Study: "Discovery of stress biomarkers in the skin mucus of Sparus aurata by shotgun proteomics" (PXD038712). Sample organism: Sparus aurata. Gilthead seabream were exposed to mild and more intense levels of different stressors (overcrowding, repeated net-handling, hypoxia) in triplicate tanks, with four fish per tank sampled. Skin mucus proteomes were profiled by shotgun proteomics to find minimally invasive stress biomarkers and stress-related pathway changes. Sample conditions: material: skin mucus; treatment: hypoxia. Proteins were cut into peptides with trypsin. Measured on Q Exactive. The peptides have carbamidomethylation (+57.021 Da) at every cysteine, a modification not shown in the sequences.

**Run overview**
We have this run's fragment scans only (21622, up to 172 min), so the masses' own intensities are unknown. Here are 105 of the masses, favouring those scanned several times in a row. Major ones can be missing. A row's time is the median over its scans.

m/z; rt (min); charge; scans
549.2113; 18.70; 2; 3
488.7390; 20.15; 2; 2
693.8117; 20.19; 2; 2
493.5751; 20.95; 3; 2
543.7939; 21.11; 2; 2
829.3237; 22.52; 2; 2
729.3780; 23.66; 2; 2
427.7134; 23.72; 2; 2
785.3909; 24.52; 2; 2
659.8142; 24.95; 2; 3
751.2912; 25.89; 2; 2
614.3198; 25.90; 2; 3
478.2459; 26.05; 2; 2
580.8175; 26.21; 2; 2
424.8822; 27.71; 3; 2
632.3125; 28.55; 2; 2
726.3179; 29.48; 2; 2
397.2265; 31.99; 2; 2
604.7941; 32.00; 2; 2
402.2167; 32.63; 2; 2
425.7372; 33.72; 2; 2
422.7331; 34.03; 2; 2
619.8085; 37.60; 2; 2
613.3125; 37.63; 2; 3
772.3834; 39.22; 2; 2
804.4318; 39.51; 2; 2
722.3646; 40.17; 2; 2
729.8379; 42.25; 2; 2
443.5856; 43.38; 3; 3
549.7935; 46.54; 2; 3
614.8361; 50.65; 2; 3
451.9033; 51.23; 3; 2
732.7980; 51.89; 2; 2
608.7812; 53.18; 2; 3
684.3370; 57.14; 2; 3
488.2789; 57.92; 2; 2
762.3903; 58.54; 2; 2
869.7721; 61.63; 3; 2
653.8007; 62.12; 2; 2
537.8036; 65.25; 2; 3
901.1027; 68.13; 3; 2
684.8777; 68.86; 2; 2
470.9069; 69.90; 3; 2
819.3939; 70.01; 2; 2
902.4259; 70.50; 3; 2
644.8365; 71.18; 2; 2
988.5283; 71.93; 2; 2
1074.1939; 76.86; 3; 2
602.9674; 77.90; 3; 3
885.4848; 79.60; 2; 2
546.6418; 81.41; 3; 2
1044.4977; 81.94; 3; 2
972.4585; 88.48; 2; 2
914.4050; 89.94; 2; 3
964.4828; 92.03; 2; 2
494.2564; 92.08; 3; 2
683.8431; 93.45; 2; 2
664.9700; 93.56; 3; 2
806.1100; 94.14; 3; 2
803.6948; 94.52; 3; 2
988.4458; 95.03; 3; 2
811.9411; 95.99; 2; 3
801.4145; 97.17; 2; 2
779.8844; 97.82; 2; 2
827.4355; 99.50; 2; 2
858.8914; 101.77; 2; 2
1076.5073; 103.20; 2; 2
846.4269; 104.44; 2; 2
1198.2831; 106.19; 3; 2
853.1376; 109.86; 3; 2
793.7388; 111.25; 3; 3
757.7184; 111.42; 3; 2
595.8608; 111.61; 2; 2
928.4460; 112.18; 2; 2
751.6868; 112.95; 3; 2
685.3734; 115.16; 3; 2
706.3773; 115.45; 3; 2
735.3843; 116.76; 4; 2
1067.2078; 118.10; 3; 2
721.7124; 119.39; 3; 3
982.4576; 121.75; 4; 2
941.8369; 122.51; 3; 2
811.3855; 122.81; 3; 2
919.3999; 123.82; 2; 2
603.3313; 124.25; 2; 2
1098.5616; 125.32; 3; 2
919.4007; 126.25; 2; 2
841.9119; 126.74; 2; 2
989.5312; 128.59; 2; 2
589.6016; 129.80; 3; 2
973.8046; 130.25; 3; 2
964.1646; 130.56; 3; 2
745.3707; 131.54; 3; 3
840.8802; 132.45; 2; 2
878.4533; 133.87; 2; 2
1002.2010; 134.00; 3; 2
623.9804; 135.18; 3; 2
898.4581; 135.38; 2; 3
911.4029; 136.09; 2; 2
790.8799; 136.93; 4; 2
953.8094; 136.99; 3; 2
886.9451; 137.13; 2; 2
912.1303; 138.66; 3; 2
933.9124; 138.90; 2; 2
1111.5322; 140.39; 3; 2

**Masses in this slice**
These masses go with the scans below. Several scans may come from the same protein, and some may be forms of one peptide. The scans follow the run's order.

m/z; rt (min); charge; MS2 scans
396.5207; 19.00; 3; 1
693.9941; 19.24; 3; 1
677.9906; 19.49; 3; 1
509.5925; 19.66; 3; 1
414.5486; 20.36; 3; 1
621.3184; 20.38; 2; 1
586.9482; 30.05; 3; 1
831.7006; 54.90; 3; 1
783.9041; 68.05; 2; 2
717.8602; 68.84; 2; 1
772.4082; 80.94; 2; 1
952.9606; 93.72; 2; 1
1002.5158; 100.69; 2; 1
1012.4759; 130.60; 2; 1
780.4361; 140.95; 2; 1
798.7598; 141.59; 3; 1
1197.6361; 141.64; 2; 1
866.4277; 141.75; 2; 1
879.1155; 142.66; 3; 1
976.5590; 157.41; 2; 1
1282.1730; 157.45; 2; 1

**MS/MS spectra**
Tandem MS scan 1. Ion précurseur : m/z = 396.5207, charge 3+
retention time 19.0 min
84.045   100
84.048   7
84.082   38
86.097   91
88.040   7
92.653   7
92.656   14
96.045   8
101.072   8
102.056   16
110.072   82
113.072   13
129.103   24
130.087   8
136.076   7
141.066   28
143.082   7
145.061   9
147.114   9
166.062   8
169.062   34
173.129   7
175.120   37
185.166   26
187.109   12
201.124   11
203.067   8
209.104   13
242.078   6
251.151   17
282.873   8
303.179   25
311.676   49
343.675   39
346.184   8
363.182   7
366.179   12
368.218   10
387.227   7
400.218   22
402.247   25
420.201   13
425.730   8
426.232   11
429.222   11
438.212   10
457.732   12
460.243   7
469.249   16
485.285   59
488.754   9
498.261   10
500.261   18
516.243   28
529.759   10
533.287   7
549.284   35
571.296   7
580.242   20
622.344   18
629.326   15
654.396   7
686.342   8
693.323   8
Annotation: y1 +R 175.120; y2 +Q 303.179; y3 +V 402.247; y4 +M(+15.99) 549.284; y5 +H 686.342; y5++ 343.675; y6++ +L 400.218; y7++ +D 457.732; y9++ +GS 529.759; y4-CH4SO 485.285; y5-CH4SO 622.344; y5-CH4SO++ 311.676; y6-CH4SO++ 368.218; y7-CH4SO++ 425.730; b2-H2O 169.062; a1 102.056; internal DLH 366.179; immonium E-H2O 84.045; immonium L/I 86.097; immonium D 88.040; immonium Q 101.072; immonium H 110.072
Peptide: EGSDLHM(+15.99)VQR, probability 0.99
Source protein: DnaJ homolog subfamily A member 2 (DNAJA2, A0A671VM37)

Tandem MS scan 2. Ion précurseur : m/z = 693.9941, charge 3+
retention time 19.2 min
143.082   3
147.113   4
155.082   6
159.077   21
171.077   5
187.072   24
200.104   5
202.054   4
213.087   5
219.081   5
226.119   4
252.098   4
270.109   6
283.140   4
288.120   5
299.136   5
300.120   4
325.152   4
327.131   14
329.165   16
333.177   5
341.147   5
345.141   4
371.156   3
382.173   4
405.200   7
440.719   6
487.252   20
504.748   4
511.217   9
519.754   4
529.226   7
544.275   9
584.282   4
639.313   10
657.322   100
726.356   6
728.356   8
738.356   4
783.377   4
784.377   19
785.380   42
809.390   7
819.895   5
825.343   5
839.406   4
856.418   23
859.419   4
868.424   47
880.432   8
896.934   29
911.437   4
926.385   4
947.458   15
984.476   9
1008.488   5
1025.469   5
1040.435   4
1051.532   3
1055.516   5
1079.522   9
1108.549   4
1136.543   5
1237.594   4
Annotation: y1 +K 147.113; y3 +GE 333.177; y5 +PG 487.252; y6 +G 544.275; y7 +P(+15.99) 657.322; y7++ 329.165; y8 +A 728.356; y9 +G 785.380; y10 +A 856.418; y12 +GA 984.476; y13 +A 1055.516; y18++ 784.377; y19++ +A 819.895; y20++ +P 868.424; y21++ +G 896.934; y22++ +T 947.458; b2 +GE 187.072; b3 +T 288.120; b4 +G 345.141; b8 726.356; b9 +P(+15.99) 839.406; b11 +GE 1025.469; y7-H2O 639.313; y20-H2O++ 859.419; b3-H2O 270.109; b4-H2O 327.131; a2 159.077; internal AA 143.082; internal GP 155.082; internal P(+15.99)G 171.077; internal AGA 200.104; internal GPA 226.119; internal GPAG 283.140; internal GAP(+15.99)G 299.136; internal P(+15.99)GE 300.120; internal P(+15.99)GPG 325.152; internal PGGE 341.147; internal P(+15.99)GEA 371.156; internal P(+15.99)GPGG 382.173; internal P(+15.99)GPGGE 511.217
Peptide: GETGPAGRP(+15.99)GEAGAAGAP(+15.99)GPGGEK, probability 0.55 / anything else, probability 0.45
Source protein: Collagen, type I, alpha 1b (COL1A1, A0A671YFV1), if the peptide is right

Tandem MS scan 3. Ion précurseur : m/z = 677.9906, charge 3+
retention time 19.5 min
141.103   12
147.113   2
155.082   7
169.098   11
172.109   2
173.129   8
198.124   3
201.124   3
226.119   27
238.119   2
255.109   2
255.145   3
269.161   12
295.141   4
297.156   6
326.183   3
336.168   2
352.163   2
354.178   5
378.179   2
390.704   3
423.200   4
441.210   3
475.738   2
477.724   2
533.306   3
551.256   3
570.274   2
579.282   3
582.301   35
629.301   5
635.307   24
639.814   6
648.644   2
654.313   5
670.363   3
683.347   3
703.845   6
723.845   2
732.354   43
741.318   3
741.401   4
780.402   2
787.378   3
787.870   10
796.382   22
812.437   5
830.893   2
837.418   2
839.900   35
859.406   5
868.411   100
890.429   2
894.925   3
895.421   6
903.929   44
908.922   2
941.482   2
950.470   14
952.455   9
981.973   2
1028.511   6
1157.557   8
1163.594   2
Annotation: y7 683.347; y8 +P 780.402; y8++ 390.704; y9 +G 837.418; y10 +P(+15.99) 950.470; y10++ 475.738; y12 +GR 1163.594; y12++ 582.301; y13++ +D 639.814; y14++ +Q 703.845; y15++ +G 732.354; y16++ +Q 796.382; y17++ +S 839.900; y18++ +G 868.411; y19++ +A 903.929; y20++ +P 952.455; y20+++ 635.307; y21+++ +G 654.313; b3 +AGP 226.119; b4 +A 297.156; b5 +G 354.178; b6 +S 441.210; y2-NH3 255.145; y15-NH3++ 723.845; y16-H2O++ 787.378; y16-NH3++ 787.870; y17-H2O++ 830.893; y18-H2O++ 859.406; y19-H2O++ 894.925; y19-NH3++ 895.421; b5-H2O 336.168; b6-H2O 423.200; b7-H2O 551.256; a3 198.124; a4 269.161; a5 326.183; internal PA-CO 141.103; internal GP 155.082; internal PA 169.098
Peptide: AGPAGSQGQDGRP(+15.99)GPP(+15.99)GPSGPR, probability 0.65 / AGPAGSQGQDGRP(+15.99)GPPGP(+15.99)SGPR, probability 0.05 / anything else, probability 0.30
The peaks do not settle the modification site.
Source protein: Collagen, type I, alpha 1b (COL1A1, A0A671YFV1), if the peptide is right

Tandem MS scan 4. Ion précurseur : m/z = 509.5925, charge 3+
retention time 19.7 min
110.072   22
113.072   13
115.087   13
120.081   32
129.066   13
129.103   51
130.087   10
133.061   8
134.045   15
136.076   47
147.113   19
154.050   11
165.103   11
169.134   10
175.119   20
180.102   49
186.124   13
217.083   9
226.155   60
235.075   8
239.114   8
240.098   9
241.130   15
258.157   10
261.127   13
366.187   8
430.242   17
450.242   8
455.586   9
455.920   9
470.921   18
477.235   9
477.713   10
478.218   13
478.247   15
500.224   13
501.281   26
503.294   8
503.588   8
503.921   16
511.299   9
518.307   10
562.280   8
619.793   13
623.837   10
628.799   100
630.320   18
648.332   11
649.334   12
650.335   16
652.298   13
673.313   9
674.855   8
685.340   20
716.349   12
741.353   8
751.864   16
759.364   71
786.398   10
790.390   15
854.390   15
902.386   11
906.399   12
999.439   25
Annotation: y1 +D 134.045; y8 902.386; y9 +P 999.439; y9++ 500.224; y11++ +TR 628.799; y12++ +I 685.340; b3++ +RIT 186.124; y11-H2O++ 619.793; b11-NH3++ 623.837; precursor-NH3+++ 503.588; precursor-NH3+++ iso1 503.921
Peptide: RITRPPAGREEED as its M+1 isotope, probability 0.90
Source protein: Twinfilin-1 (TWF1, A0A671YCK4)

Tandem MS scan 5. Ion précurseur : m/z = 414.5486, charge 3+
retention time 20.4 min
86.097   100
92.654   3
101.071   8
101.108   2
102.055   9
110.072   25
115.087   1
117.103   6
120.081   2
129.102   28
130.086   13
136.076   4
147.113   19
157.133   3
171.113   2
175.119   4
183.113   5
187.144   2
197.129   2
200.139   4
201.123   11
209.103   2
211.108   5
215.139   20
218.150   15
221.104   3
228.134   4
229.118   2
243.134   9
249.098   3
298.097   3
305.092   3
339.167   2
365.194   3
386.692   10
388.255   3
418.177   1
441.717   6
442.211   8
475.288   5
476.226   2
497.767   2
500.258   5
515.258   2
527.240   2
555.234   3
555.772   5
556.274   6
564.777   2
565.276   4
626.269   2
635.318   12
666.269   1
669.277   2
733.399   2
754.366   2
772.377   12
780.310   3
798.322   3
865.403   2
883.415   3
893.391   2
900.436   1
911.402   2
Annotation: y1 +K 147.113; y2 +A 218.150; y4 +GI 388.255; y5 +S 475.288; y6 +C 635.318; y7 +H 772.377; y7++ 386.692; y8 +Q 900.436; y9++ +V 500.258; y10++ +E 564.777; b2 +LE 243.134; b8 911.402; y1-H2O 129.102; y1-NH3 130.086; y2-H2O 200.139; y2-NH3 201.123; y7-H2O 754.366; y8-NH3 883.415; y8-H2O++ 441.717; y8-NH3++ 442.211; y10-H2O++ 555.772; b8-H2O 893.391; a2 215.139; internal GI 171.113; internal EV-H2O 211.108; internal VQ 228.134; internal EV 229.118; internal HC 298.097; internal CSG 305.092; internal VQH 365.194; internal CSGI 418.177; immonium L/I 86.097; immonium Q 101.071; immonium K 101.108; immonium E 102.055; immonium H 110.072; y10-H2O++ iso1 556.274
Peptide: LEVQHCSGIAK, probability 0.99
Source protein: Plakophilin 1 (PKP1, A0A671YI06)

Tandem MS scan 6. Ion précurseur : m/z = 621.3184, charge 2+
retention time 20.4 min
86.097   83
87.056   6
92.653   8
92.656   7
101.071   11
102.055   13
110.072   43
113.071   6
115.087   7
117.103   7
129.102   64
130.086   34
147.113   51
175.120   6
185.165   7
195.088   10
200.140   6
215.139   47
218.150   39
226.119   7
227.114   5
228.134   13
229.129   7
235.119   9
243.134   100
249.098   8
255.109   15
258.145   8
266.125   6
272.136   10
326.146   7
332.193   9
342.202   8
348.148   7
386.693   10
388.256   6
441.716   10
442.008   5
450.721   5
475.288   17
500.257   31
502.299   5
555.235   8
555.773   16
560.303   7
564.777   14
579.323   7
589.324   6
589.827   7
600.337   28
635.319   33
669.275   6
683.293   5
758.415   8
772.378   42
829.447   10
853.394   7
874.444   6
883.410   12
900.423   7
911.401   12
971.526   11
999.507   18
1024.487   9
Same neutral mass as scan 5, in a different charge state and at about the same time. The peaks in common include scan 5's y2, y4, y5, y6, y7, y7++, y9++ and y10++.
Annotation: y1 +K 147.113; y2 +A 218.150; y4 +GI 388.256; y5 +S 475.288; y6 +C 635.319; y7 +H 772.378; y7++ 386.693; y8++ +Q 450.721; y9 +V 999.507; y9++ 500.257; y10++ +E 564.777; b2 +LE 243.134; b3 +V 342.202; b8 911.401; b9 +I 1024.487; y1-H2O 129.102; y1-NH3 130.086; y2-H2O 200.140; y8-NH3 883.410; y8-H2O++ 441.716; y10-H2O++ 555.773; a2 215.139; internal VQ 228.134; internal SGI 258.145; internal QH 266.125; immonium L/I 86.097; immonium Q 101.071; immonium E 102.055; immonium H 110.072
Peptide: LEVQHCSGIAK, probability 0.99
Source protein: Plakophilin 1 (PKP1, A0A671YI06)

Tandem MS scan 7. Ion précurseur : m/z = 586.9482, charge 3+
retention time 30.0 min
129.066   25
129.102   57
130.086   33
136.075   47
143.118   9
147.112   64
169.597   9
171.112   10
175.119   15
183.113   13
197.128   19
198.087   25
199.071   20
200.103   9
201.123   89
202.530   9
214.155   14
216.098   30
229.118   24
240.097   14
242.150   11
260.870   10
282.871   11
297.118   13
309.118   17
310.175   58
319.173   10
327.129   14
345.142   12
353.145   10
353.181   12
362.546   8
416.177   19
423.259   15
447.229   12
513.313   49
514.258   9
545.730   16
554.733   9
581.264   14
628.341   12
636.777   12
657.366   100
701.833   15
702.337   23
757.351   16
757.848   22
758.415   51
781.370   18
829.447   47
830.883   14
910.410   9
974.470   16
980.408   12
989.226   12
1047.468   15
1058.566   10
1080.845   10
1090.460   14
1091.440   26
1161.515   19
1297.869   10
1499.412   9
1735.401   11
Annotation: y1 +K 147.112; y2 +Y 310.175; y3 +I 423.259; y6 +NED 781.370; y7 +E 910.410; y8 +H 1047.468; y9 +N 1161.515; y9++ 581.264; y11++ +LQ 701.833; b2 +VE 229.118; y1-H2O 129.102; y1-NH3 130.086; y10-NH3++ 636.777; y12-NH3++ 757.351; a2 201.123; immonium Y 136.075; y11++ iso1 702.337; y12-NH3++ iso1 757.848
Peptide: VEQLQNHENEDIYK, probability 0.99
Source protein: Importin subunit alpha (KPNA4, A0A671UXN6)

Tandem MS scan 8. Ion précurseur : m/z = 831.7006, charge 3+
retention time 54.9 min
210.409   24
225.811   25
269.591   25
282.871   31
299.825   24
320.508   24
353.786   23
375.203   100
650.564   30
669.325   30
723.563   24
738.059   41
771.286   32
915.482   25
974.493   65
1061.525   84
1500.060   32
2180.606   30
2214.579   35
Annotation: y3 +PMK 375.203; y9 974.493; y10 +S 1061.525; b6 771.286
Peptide: VHCNMETGETCISPSQSSIPMK, probability 0.60 / anything else, probability 0.40
Source protein: Collagen, type I, alpha 1b (COL1A1, A0A671YFV1), if the peptide is right

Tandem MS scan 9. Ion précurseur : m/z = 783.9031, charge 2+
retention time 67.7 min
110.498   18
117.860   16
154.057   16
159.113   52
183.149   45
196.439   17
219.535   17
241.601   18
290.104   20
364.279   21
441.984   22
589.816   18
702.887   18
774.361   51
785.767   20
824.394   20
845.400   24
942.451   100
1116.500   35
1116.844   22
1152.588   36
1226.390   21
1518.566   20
Annotation: y8 774.361; y9 +A 845.400; y10 +P 942.451; y12 +PI 1152.588; a2 159.113
Peptide: SVIDPIPAPEGDAASK, probability 0.90
Source protein: non-specific serine/threonine protein kinase (PAK2, A0A671VCP9)

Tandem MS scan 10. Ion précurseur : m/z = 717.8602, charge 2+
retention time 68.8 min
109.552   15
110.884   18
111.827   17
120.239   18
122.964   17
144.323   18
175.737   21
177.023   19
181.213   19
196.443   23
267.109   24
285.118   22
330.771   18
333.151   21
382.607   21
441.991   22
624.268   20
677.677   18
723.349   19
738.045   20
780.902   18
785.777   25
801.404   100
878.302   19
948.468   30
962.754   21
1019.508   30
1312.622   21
Annotation: y6 801.404; y7 +F 948.468; y8 +A 1019.508; b3-H2O 285.118
Peptide: NSTLAFPCQQLR, probability 0.90
Source protein: Tubulin-specific chaperone C (TBCC, A0A671X8M0)

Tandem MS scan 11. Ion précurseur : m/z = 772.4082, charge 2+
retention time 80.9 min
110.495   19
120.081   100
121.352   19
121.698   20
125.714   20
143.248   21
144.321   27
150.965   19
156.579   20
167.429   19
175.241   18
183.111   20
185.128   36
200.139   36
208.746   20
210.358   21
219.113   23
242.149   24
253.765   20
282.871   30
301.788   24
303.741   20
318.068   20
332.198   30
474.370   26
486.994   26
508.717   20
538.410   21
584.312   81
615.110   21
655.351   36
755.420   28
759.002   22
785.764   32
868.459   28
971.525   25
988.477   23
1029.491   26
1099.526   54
Annotation: y5 584.312; y6 +A 655.351; y8 +NV 868.459; y10 +AC 1099.526; b2 +LA 185.128; b3 +F 332.198; immonium F 120.081
Peptide: LAFLACNVAPTNPR, probability 0.90
Source protein: DNA replication licensing factor MCM6 (MCM6, A0A671TUN1)

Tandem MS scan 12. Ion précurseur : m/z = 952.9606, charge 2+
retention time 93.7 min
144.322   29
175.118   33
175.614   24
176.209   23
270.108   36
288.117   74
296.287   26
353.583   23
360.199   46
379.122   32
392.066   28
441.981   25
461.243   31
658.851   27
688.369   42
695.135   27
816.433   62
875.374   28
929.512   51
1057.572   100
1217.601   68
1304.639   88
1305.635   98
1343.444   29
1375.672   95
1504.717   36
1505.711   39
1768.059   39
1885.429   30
Annotation: y1 +R 175.118; y3 +AN 360.199; y4 +T 461.243; y6 +NL 688.369; y7 +Q 816.433; y8 +L 929.512; y10 +GA 1057.572; y11 +C 1217.601; y12 +S 1304.639; y13 +A 1375.672; y14 +E 1504.717; b3 +DAT 288.117; b3-H2O 270.108; y12 iso1 1305.635; y14 iso1 1505.711
Peptide: DATLEASCGALQNLTANR, probability 0.99
Source protein: Plakophilin 1 (PKP1, A0A671YI06)

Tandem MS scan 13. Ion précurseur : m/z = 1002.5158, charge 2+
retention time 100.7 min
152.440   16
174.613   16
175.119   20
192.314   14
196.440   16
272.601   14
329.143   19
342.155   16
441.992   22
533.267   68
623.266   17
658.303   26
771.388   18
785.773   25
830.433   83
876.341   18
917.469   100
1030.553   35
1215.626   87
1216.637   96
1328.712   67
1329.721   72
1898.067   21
Annotation: y1 +R 175.119; y5 533.267; y8 +PVT 830.433; y9 +S 917.469; y10 +L 1030.553; y12 +GQ 1215.626; y13 +L 1328.712; b4-H2O 329.143; b7-H2O 658.303; b8-H2O 771.388; y12 iso1 1216.637; y13 iso1 1329.721
Peptide: TSSADTILGQLSPVTPSSSR, probability 0.90
Source protein: Uncharacterized LOC115588455 (LOC115588455, A0A671TVD5)

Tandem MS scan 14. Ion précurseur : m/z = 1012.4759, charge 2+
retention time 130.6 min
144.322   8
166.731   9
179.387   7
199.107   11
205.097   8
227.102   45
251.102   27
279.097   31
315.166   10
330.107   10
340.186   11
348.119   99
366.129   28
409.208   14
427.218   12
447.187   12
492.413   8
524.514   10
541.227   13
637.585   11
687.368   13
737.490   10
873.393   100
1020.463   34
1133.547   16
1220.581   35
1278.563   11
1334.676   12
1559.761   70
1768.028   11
Annotation: y8 873.393; y9 +F 1020.463; y10 +L 1133.547; y11 +S 1220.581; y14 +PEI 1559.761; b2 +DY 279.097; b3 +S 366.129; y3-H2O 315.166; b3-H2O 348.119; b4-H2O 447.187; a2 251.102; internal PE-CO 199.107; internal PE 227.102; internal PEI 340.186; internal PEIS 427.218; internal PEENA 541.227; internal PEISLF 687.368
Peptide: DYSVPEISLFPEENAEGK, probability 0.90
Source protein: Uncharacterized LOC115578787 (LOC115578787, A0A671VS94)

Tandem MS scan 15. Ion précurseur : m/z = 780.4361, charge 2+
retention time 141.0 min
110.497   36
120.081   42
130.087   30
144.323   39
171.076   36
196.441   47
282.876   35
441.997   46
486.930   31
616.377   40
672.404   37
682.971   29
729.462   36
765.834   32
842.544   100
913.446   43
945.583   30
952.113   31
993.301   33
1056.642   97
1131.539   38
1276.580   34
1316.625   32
Annotation: y5 616.377; y6 +L 729.462; y7 +L 842.544; y9 +DV 1056.642; y12++ +TSV 672.404
Peptide: ESTSVDVLLTNLIR, probability 0.90
Source protein: a variant or close relative of NACHT domain-containing protein (A0A671WF72)

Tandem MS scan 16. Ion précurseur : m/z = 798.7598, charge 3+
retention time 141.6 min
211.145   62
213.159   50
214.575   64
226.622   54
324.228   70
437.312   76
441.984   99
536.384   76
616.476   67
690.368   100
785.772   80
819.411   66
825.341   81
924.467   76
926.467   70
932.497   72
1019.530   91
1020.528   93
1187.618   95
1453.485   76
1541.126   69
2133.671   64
Annotation: y6 690.368; y7 +E 819.411; y8 +L 932.497; y9 +S 1019.530; y11 +PA 1187.618; b2 +LV 213.159; b5 +PLL 536.384; internal PLL 324.228; internal PLLL 437.312; y9 iso1 1020.528
Peptide: LVPLLLEDGGEAPASLETALEEK, probability 0.90
Source protein: Cytoplasmic dynein 1 heavy chain 1 (DYNC1H1, A0A671V6I0)

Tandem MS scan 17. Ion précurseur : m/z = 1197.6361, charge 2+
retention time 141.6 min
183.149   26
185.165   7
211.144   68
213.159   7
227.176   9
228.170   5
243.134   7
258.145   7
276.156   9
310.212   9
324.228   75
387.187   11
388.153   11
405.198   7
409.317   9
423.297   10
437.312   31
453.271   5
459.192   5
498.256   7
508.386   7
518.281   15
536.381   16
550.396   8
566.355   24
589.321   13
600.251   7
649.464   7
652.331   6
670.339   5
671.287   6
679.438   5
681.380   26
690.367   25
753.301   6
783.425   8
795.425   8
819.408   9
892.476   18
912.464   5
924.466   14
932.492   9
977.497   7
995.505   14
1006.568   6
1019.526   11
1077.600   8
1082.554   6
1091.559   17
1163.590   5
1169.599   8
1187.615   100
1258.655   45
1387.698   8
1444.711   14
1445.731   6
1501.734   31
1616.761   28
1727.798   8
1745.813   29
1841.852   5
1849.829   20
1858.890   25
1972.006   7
Same neutral mass as scan 16, at another charge and at about the same time. The peaks in common include that scan's b2, b5, y6, y7, y8, y9 and y11.
Annotation: y2 +EK 276.156; y3 +E 405.198; y4 +L 518.281; y5 +A 589.321; y6 +T 690.367; y7 +E 819.408; y8 +L 932.492; y9 +S 1019.526; y11 +PA 1187.615; y12 +A 1258.655; y13 +E 1387.698; y14 +G 1444.711; y15 +G 1501.734; y16 +D 1616.761; y17 +E 1745.813; y18 +L 1858.890; y21++ +PLL 1091.559; b2 +LV 213.159; b3 +P 310.212; b4 +L 423.297; b5 +L 536.381; b6 +L 649.464; y2-H2O 258.145; y3-H2O 387.187; y11-H2O 1169.599; y17-H2O 1727.798; y18-NH3 1841.852; y21-H2O++ 1082.554; a2 185.165; a5 508.386; internal PL-CO 183.149; internal PL 211.144; internal LL 227.176; internal LE 243.134; internal PLL 324.228; internal PLLL 437.312; internal PASLE 498.256; internal PLLLE 566.355; internal PLLLED 681.380
Peptide: LVPLLLEDGGEAPASLETALEEK, probability 0.99
Source protein: Cytoplasmic dynein 1 heavy chain 1 (DYNC1H1, A0A671V6I0)

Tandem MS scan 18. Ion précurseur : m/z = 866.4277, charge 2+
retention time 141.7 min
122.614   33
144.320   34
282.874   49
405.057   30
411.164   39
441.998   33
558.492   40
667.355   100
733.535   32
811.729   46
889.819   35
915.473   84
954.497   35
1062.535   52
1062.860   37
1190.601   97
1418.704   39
Annotation: y5 667.355; y7 +TF 915.473; y8 +F 1062.535; y9 +Q 1190.601; y11 +DI 1418.704; b4-H2O 411.164
Peptide: ANQDIQFTFPFTFR, probability 0.90
Source protein: a variant or close relative of NACHT domain-containing protein (A0A671WF72)

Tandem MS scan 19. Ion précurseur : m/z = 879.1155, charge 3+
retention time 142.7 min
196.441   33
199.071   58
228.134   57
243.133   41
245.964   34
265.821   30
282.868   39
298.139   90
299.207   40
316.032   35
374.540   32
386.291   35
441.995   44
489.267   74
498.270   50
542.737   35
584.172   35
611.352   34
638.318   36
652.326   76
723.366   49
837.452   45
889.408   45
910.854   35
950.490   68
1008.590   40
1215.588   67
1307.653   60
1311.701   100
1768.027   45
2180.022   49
Annotation: y4 489.267; y5 +Y 652.326; y6 +A 723.366; y8 +NL 950.490; y11 +EEV 1307.653; b3 +VAG 228.134; b13 1215.588
Peptide: VAGVLFDAADANAIEEVNLAYENVK, probability 0.90
Source protein: Cytoplasmic dynein 1 heavy chain 1 (DYNC1H1, A0A671V6I0)

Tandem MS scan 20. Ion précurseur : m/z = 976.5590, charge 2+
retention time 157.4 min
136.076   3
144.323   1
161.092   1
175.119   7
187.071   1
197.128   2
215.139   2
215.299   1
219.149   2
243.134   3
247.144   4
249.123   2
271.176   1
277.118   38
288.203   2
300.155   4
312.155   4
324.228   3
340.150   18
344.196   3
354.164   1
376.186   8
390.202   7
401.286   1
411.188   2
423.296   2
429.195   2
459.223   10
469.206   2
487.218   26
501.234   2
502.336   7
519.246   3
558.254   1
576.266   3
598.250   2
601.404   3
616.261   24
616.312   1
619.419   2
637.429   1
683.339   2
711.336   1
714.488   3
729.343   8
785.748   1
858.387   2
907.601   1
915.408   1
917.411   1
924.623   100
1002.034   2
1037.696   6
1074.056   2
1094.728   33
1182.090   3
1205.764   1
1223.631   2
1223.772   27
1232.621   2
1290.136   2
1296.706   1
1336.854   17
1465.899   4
Annotation: y1 +R 175.119; y2 +L 288.203; y3 +L 401.286; y4 +T 502.336; y5 +V 601.404; y6 +L 714.488; y8 +PI 924.623; y10 +GI 1094.728; y11 +E 1223.772; y12 +L 1336.854; y13 +E 1465.899; b3 +(-17.03)-QEV 340.150; b4 +F 487.218; b5 +E 616.261; b6 +L 729.343; b7 +E 858.387; b8 +G 915.408; y2-NH3 271.176; y8-NH3 907.601; y11-H2O 1205.764; b4-H2O 469.206; b5-H2O 598.250; b6-H2O 711.336; a3 312.155; a4 459.223; internal EG 187.071; internal TL-H2O 197.128; internal TL 215.139; internal VF-CO 219.149; internal EL 243.134; internal VF 247.144; internal FE-CO 249.123; internal FE 277.118; internal LEG 300.155; internal IPI 324.228; internal EVF 376.186; internal FEL 390.202; internal PILV 423.296; internal ELEG 429.195; internal FELE 519.246; internal PILVTL 637.429
Peptide: (-17.03)-QEVFELEGIPILVTLLR, probability 0.99
Source protein: Plakophilin 1 (PKP1, A0A671YI06)

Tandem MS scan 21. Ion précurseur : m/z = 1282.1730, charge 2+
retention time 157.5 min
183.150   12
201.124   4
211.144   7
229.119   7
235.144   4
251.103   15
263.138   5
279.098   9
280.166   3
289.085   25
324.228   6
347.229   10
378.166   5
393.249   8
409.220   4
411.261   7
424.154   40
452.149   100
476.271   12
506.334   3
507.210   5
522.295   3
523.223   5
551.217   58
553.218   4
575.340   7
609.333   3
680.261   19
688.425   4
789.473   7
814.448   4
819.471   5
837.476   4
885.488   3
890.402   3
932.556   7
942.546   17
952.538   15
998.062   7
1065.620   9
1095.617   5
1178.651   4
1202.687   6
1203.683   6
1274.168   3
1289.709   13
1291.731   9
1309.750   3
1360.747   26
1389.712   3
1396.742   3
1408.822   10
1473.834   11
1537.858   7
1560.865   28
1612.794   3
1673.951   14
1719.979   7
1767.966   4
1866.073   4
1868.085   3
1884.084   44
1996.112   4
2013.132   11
Annotation: none
Peptide: not identified

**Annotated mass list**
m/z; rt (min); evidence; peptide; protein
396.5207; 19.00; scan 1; EGSDLHM(+15.99)VQR; DNAJA2
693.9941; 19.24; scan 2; GETGPAGRP(+15.99)GEAGAAGAP(+15.99)GPGGEK (uncertain); COL1A1, if the peptide is right
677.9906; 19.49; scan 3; AGPAGSQGQDGRP(+15.99)GPP(+15.99)GPSGPR (uncertain); COL1A1, if the peptide is right
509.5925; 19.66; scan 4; RITRPPAGREEED as its M+1 isotope; TWF1
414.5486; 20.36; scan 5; LEVQHCSGIAK; PKP1
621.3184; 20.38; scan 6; LEVQHCSGIAK; PKP1
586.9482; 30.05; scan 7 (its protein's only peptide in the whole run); VEQLQNHENEDIYK; KPNA4 (rests on one peptide)
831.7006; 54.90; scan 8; VHCNMETGETCISPSQSSIPMK (uncertain); COL1A1, if the peptide is right
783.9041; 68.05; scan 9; SVIDPIPAPEGDAASK; PAK2
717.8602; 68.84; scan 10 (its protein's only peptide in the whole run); NSTLAFPCQQLR; TBCC (rests on one peptide)
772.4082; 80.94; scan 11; LAFLACNVAPTNPR; MCM6
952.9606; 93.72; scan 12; DATLEASCGALQNLTANR; PKP1
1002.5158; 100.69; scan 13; TSSADTILGQLSPVTPSSSR; Uncharacterized LOC115588455 (A0A671TVD5)
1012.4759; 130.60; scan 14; DYSVPEISLFPEENAEGK; Uncharacterized LOC115578787 (A0A671VS94)
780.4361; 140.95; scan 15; ESTSVDVLLTNLIR; a variant or close relative of NACHT domain-containing protein (A0A671WF72)
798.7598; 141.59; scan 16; LVPLLLEDGGEAPASLETALEEK; DYNC1H1
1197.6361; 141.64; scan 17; LVPLLLEDGGEAPASLETALEEK; DYNC1H1
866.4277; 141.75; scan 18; ANQDIQFTFPFTFR; a variant or close relative of NACHT domain-containing protein (A0A671WF72)
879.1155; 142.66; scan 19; VAGVLFDAADANAIEEVNLAYENVK; DYNC1H1
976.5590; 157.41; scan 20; (-17.03)-QEVFELEGIPILVTLLR; PKP1
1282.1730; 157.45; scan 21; unlabelled; -

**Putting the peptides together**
- Scans 5, 6, 12 and 20: 3 peptides of Plakophilin 1 (PKP1, A0A671YI06). These scans cover residues 282-298, 324-334 and 543-560 of its 727 residues.
- Scans 15 and 18: 2 peptides of NACHT domain-containing protein (A0A671WF72) or of its close relatives.
- Scans 16, 17 and 19: 2 peptides of Cytoplasmic dynein 1 heavy chain 1 (DYNC1H1, A0A671V6I0). These scans cover residues 35-57 and 505-529 of its 4640 residues.